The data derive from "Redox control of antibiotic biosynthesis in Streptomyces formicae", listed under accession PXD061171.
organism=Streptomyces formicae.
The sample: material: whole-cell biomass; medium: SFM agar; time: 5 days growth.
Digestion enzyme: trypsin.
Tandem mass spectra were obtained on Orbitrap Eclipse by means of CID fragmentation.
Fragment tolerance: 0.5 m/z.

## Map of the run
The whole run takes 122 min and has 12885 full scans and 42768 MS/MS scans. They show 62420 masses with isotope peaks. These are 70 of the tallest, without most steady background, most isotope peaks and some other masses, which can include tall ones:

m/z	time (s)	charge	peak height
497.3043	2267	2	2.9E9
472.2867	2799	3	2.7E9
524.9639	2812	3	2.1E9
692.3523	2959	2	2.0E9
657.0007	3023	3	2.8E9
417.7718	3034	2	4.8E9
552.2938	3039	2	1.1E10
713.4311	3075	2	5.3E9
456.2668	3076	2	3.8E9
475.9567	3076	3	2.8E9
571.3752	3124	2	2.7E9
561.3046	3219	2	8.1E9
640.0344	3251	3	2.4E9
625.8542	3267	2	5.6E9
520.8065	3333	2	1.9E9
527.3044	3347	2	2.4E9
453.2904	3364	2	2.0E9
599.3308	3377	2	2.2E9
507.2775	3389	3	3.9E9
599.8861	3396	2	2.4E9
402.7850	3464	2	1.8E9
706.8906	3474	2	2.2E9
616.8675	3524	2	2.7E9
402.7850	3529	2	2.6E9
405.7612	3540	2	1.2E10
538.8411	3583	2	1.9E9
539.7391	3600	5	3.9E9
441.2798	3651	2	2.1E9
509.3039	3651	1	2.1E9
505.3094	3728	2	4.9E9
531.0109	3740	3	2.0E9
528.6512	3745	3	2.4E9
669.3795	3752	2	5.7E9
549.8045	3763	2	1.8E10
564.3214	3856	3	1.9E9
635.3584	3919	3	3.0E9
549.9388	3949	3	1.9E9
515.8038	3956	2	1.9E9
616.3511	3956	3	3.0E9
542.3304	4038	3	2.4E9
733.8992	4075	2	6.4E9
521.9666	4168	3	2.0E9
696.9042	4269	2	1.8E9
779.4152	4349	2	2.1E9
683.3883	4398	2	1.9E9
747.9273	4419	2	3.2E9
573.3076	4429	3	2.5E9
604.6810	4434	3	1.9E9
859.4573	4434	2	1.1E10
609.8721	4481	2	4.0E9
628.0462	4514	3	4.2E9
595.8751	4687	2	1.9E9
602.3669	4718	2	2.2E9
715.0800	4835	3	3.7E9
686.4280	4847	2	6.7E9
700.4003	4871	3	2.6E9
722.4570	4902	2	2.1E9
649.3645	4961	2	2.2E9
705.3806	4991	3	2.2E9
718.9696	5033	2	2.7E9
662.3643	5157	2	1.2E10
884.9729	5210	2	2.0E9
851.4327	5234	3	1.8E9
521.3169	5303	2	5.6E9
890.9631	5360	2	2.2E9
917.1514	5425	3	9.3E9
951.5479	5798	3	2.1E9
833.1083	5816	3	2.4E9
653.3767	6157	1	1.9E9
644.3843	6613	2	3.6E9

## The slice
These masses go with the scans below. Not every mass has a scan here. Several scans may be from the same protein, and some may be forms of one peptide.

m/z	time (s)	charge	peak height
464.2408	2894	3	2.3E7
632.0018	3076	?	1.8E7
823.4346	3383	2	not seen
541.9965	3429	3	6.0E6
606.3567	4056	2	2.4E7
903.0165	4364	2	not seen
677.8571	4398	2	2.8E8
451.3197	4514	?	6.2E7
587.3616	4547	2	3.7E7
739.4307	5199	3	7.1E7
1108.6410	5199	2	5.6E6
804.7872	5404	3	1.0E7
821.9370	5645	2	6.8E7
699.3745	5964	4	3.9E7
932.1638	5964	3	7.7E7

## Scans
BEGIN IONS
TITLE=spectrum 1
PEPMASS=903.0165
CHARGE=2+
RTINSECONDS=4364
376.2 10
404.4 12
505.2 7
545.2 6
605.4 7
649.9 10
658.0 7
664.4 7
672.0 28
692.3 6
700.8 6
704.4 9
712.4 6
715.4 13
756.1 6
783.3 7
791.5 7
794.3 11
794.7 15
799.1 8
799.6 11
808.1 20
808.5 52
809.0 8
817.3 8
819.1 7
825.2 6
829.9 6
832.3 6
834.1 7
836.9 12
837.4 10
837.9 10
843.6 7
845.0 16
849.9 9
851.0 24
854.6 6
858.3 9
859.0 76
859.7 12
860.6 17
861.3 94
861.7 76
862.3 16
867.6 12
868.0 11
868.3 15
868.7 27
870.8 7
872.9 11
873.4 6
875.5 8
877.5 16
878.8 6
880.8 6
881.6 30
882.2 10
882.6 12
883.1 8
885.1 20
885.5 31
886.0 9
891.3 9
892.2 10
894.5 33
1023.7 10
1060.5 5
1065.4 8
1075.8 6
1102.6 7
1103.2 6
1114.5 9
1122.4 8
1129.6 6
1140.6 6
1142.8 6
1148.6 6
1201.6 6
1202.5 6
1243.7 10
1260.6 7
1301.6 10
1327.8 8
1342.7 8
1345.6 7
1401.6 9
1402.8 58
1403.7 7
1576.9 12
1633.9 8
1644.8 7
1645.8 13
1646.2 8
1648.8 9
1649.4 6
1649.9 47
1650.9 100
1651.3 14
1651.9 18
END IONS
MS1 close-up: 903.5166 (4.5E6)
Best hit: unidentified

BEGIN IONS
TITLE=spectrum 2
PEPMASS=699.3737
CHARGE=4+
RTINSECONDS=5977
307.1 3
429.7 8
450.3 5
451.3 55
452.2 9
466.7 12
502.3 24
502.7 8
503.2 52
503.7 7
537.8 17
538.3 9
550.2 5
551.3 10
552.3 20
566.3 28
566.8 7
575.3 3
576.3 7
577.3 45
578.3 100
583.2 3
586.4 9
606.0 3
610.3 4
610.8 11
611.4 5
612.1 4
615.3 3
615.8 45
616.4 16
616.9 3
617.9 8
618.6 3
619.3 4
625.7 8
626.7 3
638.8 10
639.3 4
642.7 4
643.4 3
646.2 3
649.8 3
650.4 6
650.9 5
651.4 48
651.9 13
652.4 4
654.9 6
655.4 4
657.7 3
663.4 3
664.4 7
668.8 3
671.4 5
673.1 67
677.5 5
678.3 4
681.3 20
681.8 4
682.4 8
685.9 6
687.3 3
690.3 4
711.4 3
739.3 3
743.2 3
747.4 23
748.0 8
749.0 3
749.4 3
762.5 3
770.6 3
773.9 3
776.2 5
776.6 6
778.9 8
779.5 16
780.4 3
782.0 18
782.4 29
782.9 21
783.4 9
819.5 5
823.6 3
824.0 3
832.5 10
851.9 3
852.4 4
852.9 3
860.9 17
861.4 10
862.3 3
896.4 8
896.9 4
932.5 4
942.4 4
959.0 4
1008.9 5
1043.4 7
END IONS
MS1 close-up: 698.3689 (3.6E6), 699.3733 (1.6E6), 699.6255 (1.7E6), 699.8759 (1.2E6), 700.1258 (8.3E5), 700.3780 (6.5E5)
Best hit: (+304.21)-GWEAAIAAGVASWNNNVDNVK(+304.21)
Est. probability: 99%
Source protein: Extracellular small neutral protease (KY5_0090c, A0A291Q0S3)
Annotated peaks:
451.3 → y1+
452.2 → y1+ M+1
610.8 → y8++
615.8 → b10++
651.4 → b11++
664.4 → y3+
677.5 → b3+
747.4 → y10++
779.5 → y4+
780.4 → y4+ M+1
782.9 → y11++
819.5 → b5+
832.5 → y12++
860.9 → y13++
932.5 → b6+

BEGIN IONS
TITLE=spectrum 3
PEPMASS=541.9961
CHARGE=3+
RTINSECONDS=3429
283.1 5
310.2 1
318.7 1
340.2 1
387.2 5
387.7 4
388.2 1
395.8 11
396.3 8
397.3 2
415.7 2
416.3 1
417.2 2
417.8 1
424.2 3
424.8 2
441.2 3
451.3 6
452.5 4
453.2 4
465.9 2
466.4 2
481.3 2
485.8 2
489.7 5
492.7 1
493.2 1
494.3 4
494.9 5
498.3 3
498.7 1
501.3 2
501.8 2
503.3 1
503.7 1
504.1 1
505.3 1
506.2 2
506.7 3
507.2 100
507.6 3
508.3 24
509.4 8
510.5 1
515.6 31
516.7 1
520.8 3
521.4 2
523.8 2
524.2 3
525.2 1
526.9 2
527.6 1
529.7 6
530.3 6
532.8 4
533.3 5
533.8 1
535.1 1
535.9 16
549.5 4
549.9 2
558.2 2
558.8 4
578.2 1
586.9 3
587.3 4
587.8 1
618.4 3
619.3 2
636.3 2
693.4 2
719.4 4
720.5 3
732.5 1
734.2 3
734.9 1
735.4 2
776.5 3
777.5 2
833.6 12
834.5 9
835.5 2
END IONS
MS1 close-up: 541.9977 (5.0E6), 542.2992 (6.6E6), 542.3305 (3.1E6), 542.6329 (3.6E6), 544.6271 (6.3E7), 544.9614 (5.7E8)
Best hit: (+304.21)-TVLTGGPGQGK(+304.21) isolated at M+1
Est. probability: 99%
Source protein: NACHT domain-containing protein (KY5_1573, A0A291Q4E5)
Annotated peaks:
395.8 → y5++
424.2 → y6++
451.3 → y1+
535.9 → precursor-H2O+++
693.4 → y4+
719.4 → b4+
776.5 → b5+
833.6 → b6+

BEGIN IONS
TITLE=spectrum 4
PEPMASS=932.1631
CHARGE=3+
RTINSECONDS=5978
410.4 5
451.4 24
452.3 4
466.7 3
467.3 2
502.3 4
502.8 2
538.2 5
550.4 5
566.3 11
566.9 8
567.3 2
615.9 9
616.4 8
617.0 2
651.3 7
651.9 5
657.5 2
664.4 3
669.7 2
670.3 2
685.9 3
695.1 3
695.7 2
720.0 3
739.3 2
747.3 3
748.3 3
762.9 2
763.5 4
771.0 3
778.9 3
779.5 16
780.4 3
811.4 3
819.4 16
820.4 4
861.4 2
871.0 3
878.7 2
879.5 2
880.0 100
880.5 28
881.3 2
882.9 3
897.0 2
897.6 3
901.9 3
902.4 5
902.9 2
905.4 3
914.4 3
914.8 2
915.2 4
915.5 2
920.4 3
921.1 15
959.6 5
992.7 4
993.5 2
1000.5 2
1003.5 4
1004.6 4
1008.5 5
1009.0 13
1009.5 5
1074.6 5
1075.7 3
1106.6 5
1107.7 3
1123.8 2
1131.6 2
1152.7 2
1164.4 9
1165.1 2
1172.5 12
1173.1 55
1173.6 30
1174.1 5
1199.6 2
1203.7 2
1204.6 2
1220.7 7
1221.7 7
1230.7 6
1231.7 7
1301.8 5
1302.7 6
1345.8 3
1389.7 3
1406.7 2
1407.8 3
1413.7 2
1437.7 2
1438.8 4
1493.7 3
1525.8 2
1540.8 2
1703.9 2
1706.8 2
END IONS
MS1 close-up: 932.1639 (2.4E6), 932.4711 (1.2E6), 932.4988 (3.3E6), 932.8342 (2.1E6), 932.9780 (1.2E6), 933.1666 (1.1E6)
The same neutral mass as scan 2, at another charge and at about the same time. Shared peaks include scan 2's b5+, b10++, y1+, y3+ and y4+.
Best hit: (+304.21)-GWEAAIAAGVASWNNNVDNVK(+304.21)
Est. probability: 99%
Source protein: Extracellular small neutral protease (KY5_0090c, A0A291Q0S3)
Annotated peaks:
451.4 → y1+
452.3 → y1+ M+1
550.4 → y2+
566.3 → b9++
615.9 → b10++
664.4 → y3+
779.5 → y4+
780.4 → y4+ M+1
819.4 → b5+
820.4 → b5+ M+1
878.7 → y5+
901.9 → b15++
992.7 → y6+
993.5 → y6+ M+1
1003.5 → b7+
1009.0 → b17++
1074.6 → b8+
1075.7 → b8+ M+1
1106.6 → y7+
1107.7 → y7+ M+1
1131.6 → b9+
1173.1 → b20++
1203.7 → y8-NH3+
1204.6 → y8-NH3+ M+1
1220.7 → y8+
1221.7 → y8+ M+1
1230.7 → b10+
1301.8 → b11+
1389.7 → y9-NH3+
1406.7 → y9+
1493.7 → y10+

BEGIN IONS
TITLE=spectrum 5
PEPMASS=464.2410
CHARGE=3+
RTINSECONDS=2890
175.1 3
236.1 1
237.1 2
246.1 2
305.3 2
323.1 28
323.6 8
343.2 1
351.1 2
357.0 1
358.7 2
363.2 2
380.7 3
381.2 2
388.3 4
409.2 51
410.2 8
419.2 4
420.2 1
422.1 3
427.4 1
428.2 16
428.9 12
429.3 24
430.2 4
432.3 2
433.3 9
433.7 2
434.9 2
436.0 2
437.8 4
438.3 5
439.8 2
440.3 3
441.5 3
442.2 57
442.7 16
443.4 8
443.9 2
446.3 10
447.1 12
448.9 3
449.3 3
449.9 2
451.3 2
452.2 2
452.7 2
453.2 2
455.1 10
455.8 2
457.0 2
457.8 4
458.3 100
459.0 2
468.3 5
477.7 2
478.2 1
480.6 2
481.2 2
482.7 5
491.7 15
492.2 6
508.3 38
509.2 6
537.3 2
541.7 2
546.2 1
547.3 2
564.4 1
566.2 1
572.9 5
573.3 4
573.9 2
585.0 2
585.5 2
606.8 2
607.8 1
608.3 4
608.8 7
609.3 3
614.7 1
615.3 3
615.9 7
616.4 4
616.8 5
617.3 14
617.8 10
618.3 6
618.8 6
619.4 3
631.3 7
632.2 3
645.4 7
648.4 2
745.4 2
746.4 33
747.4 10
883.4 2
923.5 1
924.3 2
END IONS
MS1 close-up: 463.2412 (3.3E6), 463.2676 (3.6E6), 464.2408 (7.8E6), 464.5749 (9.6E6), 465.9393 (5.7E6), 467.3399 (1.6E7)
Best hit: (+304.21)-YYDHVYAR
Est. probability: 99%
Source protein: NACHT domain-containing protein (KY5_1573, A0A291Q4E5)
Annotated peaks:
175.1 → y1+
323.1 → y5++
380.7 → y6++
409.2 → y3+
410.2 → y3+ M+1
433.3 → b4-H2O++
440.3 → a1+
442.2 → b4++
458.3 → precursor-H2O+++
468.3 → b1+
491.7 → b5++
508.3 → y4+
509.2 → y4+ M+1
573.3 → b6++
608.8 → b7++
631.3 → b2+
632.2 → b2+ M+1
645.4 → y5+
746.4 → b3+
747.4 → b3+ M+1

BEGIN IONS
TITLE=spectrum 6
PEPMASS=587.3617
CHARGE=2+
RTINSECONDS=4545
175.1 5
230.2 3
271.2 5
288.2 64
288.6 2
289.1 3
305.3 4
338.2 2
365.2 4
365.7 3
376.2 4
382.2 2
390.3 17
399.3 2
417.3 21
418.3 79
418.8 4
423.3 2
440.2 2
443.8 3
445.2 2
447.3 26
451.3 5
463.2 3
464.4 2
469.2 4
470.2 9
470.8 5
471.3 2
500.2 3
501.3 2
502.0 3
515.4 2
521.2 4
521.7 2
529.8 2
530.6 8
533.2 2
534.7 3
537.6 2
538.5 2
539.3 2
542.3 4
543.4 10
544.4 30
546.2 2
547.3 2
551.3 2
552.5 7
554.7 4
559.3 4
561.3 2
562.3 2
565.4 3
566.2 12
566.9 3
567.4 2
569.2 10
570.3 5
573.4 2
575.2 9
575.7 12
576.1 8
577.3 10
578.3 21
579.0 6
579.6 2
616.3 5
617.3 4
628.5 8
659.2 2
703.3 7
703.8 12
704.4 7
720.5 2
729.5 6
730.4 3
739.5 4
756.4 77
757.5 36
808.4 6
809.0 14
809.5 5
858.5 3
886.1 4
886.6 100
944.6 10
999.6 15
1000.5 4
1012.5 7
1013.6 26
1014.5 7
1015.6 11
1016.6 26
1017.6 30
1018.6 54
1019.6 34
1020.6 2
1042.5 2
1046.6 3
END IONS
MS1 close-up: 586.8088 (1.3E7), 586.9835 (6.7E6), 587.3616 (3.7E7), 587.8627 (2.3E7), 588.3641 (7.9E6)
Best hit: (+304.21)-IPLEELR
Est. probability: 99%
Source protein: ABC-type Fe3+-hydroxamate transport system, periplasmic component (KY5_1417c, A0A291Q4L5)
Annotated peaks:
175.1 → y1+
271.2 → y2-NH3+
288.2 → y2+
390.3 → a1+
399.3 → y3-H2O+
417.3 → y3+
418.3 → b1+
515.4 → b2+
578.3 → precursor-H2O++
628.5 → b3+
729.5 → a4+
756.4 → y6+
858.5 → a5+
886.6 → b5+
999.6 → b6+
1000.5 → b6+ M+1

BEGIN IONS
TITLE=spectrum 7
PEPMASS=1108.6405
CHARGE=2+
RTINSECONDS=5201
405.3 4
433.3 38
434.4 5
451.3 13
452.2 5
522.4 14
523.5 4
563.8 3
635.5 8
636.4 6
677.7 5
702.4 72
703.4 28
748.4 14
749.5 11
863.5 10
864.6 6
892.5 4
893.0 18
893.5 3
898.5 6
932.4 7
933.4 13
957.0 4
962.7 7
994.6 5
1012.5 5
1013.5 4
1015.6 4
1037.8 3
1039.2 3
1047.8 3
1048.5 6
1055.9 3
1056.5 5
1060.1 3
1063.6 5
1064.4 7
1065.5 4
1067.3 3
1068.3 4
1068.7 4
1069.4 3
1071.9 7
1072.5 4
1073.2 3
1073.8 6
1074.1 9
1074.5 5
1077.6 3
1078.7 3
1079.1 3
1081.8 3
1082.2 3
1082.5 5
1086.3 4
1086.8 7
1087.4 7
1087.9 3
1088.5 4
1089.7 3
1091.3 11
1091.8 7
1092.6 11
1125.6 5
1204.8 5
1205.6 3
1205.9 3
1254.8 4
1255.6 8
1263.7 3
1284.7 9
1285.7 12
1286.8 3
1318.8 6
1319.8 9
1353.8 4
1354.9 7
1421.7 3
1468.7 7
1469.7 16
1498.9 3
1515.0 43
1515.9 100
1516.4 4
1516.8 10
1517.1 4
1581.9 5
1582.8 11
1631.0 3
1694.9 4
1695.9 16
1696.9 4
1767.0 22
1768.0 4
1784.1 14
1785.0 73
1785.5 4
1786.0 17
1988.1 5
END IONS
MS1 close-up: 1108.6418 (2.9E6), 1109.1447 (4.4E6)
Best hit: (+304.21)-QPGDPVNLEVDIIAK(+304.21)
Est. probability: 99%
Source protein: Riboflavin synthase (KY5_1193c, A0A291Q3A3)
Annotated peaks:
405.3 → a1+
433.3 → b1+
451.3 → y1+
452.2 → y1+ M+1
522.4 → y2+
523.5 → y2+ M+1
635.5 → y3+
702.4 → b4+
703.4 → b4+ M+1
748.4 → y4+
863.5 → y5+
864.6 → y5+ M+1
898.5 → b6+
962.7 → y6+
994.6 → b7-H2O+
1012.5 → b7+
1073.8 → y7-H2O+
1091.8 → y7+
1125.6 → b8+
1204.8 → y8+
1254.8 → b9+
1318.8 → y9+
1353.8 → b10+
1468.7 → b11+
1515.0 → y11+
1581.9 → b12+
1694.9 → b13+
1767.0 → y14-NH3+
1768.0 → y14-NH3+ M+1
1784.1 → y14+

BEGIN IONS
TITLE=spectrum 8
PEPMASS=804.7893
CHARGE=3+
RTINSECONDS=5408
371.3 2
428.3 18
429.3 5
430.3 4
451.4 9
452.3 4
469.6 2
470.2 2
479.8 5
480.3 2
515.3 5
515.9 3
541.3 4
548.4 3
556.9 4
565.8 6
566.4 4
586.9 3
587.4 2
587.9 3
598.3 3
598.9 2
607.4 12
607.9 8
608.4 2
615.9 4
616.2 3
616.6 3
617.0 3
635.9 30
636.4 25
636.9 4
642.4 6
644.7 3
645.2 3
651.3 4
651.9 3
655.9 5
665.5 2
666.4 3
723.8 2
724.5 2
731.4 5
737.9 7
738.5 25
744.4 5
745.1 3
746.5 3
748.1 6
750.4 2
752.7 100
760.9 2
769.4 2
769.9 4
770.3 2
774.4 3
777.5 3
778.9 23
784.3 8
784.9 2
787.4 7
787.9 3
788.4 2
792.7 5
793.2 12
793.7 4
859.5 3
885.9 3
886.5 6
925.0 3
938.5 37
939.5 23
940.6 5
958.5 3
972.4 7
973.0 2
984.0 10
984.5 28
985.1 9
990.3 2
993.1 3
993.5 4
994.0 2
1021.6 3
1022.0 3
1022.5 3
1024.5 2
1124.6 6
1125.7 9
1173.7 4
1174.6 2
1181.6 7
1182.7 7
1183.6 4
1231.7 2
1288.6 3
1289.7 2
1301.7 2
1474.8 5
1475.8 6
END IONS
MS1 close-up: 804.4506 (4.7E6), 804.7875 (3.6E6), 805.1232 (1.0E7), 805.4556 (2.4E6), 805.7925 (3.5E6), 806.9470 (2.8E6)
Best hit: (+304.21)-AEIQIVATTGWPQATIGPVR
Est. probability: 90%
Source protein: Extracellular small neutral protease (KY5_0090c, A0A291Q0S3)
Annotated peaks:
371.3 → y3+
428.3 → y4+
429.3 → y4+ M+1
541.3 → y5+
635.9 → b10-H2O++
642.4 → y6+
746.5 → b4+
859.5 → b5+
938.5 → y9+
939.5 → y9+ M+1
958.5 → b6+
984.0 → b16-H2O++
1124.6 → y10+
1181.6 → y11+
1182.7 → y11+ M+1
1231.7 → b9+
1288.6 → b10+
1289.7 → b10+ M+1
1474.8 → b11+

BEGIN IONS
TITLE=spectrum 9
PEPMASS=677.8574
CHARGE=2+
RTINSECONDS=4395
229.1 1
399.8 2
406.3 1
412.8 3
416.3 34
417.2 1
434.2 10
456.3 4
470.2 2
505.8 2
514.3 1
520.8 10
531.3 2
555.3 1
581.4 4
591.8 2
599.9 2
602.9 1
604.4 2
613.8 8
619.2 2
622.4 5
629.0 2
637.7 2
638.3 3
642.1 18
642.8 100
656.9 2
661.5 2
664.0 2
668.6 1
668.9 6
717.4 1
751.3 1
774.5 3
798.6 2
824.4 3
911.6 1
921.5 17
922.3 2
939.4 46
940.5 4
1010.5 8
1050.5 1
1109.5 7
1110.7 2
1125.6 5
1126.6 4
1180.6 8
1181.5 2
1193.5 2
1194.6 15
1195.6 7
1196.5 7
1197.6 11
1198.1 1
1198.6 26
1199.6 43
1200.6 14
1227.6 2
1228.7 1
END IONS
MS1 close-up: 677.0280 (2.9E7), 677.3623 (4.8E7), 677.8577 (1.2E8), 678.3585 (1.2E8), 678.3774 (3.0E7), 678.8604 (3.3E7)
Best hit: (+304.21)-EFGWDAVAR
Est. probability: 99%
Source protein: D-inositol 3-phosphate glycosyltransferase (KY5_7367, A0A291QLR5)
Annotated peaks:
416.3 → y4+
417.2 → y4+ M+1
434.2 → b1+
581.4 → b2+
638.3 → b3+
668.9 → precursor-H2O++
774.5 → y7+
824.4 → b4+
921.5 → y8+
922.3 → y8+ M+1
939.4 → b5+
940.5 → b5+ M+1
1010.5 → b6+
1109.5 → b7+
1110.7 → b7+ M+1
1180.6 → b8+
1181.5 → b8+ M+1

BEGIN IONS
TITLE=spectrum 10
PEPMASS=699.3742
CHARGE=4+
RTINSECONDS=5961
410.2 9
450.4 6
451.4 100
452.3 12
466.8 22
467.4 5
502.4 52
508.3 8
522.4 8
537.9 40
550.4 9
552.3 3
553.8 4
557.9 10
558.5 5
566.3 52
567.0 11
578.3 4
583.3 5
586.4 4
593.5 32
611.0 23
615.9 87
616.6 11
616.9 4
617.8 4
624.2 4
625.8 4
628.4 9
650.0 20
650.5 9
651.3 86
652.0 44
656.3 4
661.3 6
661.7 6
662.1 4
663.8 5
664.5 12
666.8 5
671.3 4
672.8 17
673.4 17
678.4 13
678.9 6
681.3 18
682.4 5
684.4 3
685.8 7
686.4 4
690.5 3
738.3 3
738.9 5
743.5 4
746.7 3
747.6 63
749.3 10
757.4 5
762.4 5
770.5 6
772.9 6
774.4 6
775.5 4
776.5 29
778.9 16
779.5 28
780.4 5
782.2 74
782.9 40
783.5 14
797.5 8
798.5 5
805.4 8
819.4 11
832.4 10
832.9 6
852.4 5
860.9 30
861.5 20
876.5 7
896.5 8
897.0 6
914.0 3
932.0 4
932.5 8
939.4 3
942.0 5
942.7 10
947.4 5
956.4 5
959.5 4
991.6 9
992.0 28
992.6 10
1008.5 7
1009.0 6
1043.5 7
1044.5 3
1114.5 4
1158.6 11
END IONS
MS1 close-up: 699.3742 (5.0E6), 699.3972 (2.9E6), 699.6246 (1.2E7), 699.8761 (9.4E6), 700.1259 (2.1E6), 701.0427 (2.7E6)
The same neutral mass as scan 4, at another charge and at about the same time. The peaks in common include that scan's b5+, b10++, y1+, y2+, y3+, y4+ and y6+.
Best hit: (+304.21)-GWEAAIAAGVASWNNNVDNVK(+304.21)
Est. probability: 99%
Source protein: Extracellular small neutral protease (KY5_0090c, A0A291Q0S3)
Annotated peaks:
451.4 → y1+
452.3 → y1+ M+1
502.4 → b7++
537.9 → b8++
550.4 → y2+
611.0 → y8++
615.9 → b10++
651.3 → b11++
664.5 → y3+
747.6 → y10++
778.9 → b13-H2O++
779.5 → y4+
780.4 → y4+ M+1
782.9 → y11++
819.4 → b5+
832.4 → y12++
860.9 → y13++
896.5 → y14++
932.5 → b6+
992.6 → y6+

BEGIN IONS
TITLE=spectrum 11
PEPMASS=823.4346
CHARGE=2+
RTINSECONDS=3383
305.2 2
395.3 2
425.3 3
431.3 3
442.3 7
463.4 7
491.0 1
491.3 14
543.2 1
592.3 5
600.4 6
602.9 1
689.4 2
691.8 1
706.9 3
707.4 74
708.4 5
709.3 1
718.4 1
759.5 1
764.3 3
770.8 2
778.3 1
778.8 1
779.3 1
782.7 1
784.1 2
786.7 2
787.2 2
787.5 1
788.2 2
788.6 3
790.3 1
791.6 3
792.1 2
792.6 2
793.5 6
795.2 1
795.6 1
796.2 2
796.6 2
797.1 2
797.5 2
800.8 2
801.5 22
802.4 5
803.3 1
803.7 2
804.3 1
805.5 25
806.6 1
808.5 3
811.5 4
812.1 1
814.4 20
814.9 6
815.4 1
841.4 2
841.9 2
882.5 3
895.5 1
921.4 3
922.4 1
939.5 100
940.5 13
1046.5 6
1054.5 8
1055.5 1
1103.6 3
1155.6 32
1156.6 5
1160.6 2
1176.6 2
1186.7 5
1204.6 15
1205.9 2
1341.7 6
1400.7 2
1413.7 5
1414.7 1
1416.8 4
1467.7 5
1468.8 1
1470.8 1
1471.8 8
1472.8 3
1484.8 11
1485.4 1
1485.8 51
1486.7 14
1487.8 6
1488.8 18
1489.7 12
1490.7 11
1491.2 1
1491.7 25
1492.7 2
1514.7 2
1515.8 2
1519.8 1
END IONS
Best hit: (+304.21)-WTDGGPQGTPVAR
Est. probability: 99%
Source protein: Streptogrisin-C (Serine protease C) (SGPC) (KY5_0717, A0A291Q2M1)
Annotated peaks:
425.3 → y4-NH3+
442.3 → y4+
463.4 → a1+
491.3 → b1+
592.3 → b2+
600.4 → y6+
689.4 → b3-H2O+
707.4 → b3+
708.4 → b3+ M+1
764.3 → b4+
793.5 → a5+
808.5 → y8-NH3+
814.4 → precursor-H2O++
882.5 → y9+
921.4 → y10-H2O+
922.4 → y10-H2O+ M+1
939.5 → y10+
940.5 → y10+ M+1
1046.5 → b7+
1054.5 → y11+
1055.5 → y11+ M+1
1103.6 → b8+
1155.6 → y12+
1156.6 → y12+ M+1
1186.7 → b9-H2O+
1204.6 → b9+
1400.7 → b11+
1471.8 → b12+
1472.8 → b12+ M+1

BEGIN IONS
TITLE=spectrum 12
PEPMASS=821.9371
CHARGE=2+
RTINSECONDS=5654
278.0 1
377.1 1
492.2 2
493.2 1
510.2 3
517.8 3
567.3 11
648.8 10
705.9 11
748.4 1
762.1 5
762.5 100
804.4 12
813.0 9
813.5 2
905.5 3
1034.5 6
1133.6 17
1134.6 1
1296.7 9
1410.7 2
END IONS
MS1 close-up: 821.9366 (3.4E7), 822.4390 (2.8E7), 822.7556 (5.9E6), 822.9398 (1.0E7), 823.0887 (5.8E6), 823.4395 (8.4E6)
Best hit: (+304.21)-LVC(+57.02)DIEVYNLT
Est. probability: 99%
Source protein: Streptogrisin-C (Serine protease C) (SGPC) (KY5_0717, A0A291Q2M1)
Annotated peaks:
492.2 → y4-H2O+
510.2 → y4+
813.0 → precursor-H2O++
905.5 → b5+
1034.5 → b6+
1133.6 → b7+
1134.6 → b7+ M+1
1296.7 → b8+
1410.7 → b9+

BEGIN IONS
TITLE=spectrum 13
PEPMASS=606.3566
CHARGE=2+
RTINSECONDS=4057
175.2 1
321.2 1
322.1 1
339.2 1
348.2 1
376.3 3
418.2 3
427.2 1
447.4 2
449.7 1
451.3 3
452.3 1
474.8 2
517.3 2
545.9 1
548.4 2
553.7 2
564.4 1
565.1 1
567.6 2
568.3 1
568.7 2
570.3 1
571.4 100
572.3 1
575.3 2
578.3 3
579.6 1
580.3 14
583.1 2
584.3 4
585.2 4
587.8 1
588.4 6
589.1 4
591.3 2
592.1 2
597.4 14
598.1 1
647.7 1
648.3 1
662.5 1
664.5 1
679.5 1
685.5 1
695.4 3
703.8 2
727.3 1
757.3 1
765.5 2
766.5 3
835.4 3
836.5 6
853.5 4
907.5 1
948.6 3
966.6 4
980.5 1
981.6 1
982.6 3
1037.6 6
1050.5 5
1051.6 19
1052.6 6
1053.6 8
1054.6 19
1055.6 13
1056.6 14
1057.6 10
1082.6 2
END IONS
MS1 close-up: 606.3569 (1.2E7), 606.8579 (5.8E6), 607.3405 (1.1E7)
Best hit: (+304.21)-AATFASLAR
Est. probability: 90%
Source protein: NACHT domain-containing protein (KY5_1573, A0A291Q4E5)
Annotated peaks:
376.3 → b1+
447.4 → b2+
548.4 → b3+
597.4 → precursor-H2O++
695.4 → b4+
765.5 → y7+
766.5 → b5+
835.4 → b6-H2O+
836.5 → y8+
853.5 → b6+
948.6 → b7-H2O+
966.6 → b7+
1037.6 → b8+

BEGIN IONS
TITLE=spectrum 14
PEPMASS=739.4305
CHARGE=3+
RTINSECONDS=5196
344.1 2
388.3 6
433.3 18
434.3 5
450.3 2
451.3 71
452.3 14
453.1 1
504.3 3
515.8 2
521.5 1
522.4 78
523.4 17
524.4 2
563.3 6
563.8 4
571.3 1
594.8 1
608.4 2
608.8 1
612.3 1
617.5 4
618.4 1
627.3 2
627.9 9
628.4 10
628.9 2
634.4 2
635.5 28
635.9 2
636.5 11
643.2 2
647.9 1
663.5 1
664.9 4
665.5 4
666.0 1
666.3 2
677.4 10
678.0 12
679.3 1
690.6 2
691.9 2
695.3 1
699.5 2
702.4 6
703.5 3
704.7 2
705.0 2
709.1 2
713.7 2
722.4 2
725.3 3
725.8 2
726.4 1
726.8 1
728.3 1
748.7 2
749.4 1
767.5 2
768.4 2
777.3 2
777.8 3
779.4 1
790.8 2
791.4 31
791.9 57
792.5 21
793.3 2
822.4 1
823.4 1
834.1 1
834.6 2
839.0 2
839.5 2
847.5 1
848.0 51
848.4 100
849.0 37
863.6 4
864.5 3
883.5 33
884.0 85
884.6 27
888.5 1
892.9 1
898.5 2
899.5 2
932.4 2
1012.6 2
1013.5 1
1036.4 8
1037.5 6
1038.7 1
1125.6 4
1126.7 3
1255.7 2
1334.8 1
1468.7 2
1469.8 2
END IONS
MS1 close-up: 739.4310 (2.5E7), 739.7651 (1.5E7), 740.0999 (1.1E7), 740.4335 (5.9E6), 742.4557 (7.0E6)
The same neutral mass as scan 7, at another charge and at about the same time. Shared peaks include that scan's b6+, b8+, b11+, y1+, y2+, y3+, y4+ and y5+.
Best hit: (+304.21)-QPGDPVNLEVDIIAK(+304.21)
Est. probability: 99%
Source protein: Riboflavin synthase (KY5_1193c, A0A291Q3A3)
Annotated peaks:
433.3 → b1+
451.3 → y1+
452.3 → y1+ M+1
504.3 → y2-H2O+
522.4 → y2+
523.4 → y2+ M+1
563.3 → b8++
617.5 → y3-H2O+
618.4 → y3-H2O+ M+1
627.9 → b9++
635.5 → y3+
677.4 → b10++
702.4 → b4+
703.5 → b4+ M+1
748.7 → y4+
791.9 → b12++
848.4 → b13++
863.6 → y5+
864.5 → y5+ M+1
883.5 → b14++
898.5 → b6+
899.5 → b6+ M+1
1125.6 → b8+
1126.7 → b8+ M+1
1468.7 → b11+
1469.8 → b11+ M+1

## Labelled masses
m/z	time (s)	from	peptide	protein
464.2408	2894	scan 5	(+304.21)-YYDHVYAR	NACHT domain-containing protein (A0A291Q4E5)
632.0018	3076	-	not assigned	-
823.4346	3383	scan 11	(+304.21)-WTDGGPQGTPVAR	Streptogrisin-C (Serine protease C) (SGPC) (A0A291Q2M1)
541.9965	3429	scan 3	(+304.21)-TVLTGGPGQGK(+304.21) isolated at M+1	NACHT domain-containing protein (A0A291Q4E5)
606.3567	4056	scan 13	(+304.21)-AATFASLAR	NACHT domain-containing protein (A0A291Q4E5)
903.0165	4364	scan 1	not assigned	-
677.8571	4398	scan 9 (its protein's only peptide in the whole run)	(+304.21)-EFGWDAVAR	D-inositol 3-phosphate glycosyltransferase (A0A291QLR5) (rests on one peptide)
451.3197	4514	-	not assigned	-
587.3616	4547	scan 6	(+304.21)-IPLEELR	ABC-type Fe3+-hydroxamate transport system, periplasmic component (A0A291Q4L5)
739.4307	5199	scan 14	(+304.21)-QPGDPVNLEVDIIAK(+304.21)	Riboflavin synthase (A0A291Q3A3)
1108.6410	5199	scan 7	(+304.21)-QPGDPVNLEVDIIAK(+304.21)	Riboflavin synthase (A0A291Q3A3)
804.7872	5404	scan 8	(+304.21)-AEIQIVATTGWPQATIGPVR	Extracellular small neutral protease (A0A291Q0S3)
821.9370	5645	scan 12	(+304.21)-LVC(+57.02)DIEVYNLT	Streptogrisin-C (Serine protease C) (SGPC) (A0A291Q2M1)
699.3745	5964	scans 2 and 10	(+304.21)-GWEAAIAAGVASWNNNVDNVK(+304.21)	Extracellular small neutral protease (A0A291Q0S3)
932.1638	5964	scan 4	(+304.21)-GWEAAIAAGVASWNNNVDNVK(+304.21)	Extracellular small neutral protease (A0A291Q0S3)

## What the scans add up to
- Scans 2, 4, 8 and 10: 2 peptides of Extracellular small neutral protease (KY5_0090c, A0A291Q0S3). These scans cover residues 53-73 and 83-102 of its 193 residues.
- Scans 3, 5 and 13: 3 peptides of NACHT domain-containing protein (KY5_1573, A0A291Q4E5). These scans cover residues 114-124, 362-369 and 765-773 of its 1107 residues.
- Scans 11 and 12: 2 peptides of Streptogrisin-C (Serine protease C) (SGPC) (KY5_0717, A0A291Q2M1). These scans cover residues 124-136 and 160-170 of its 284 residues.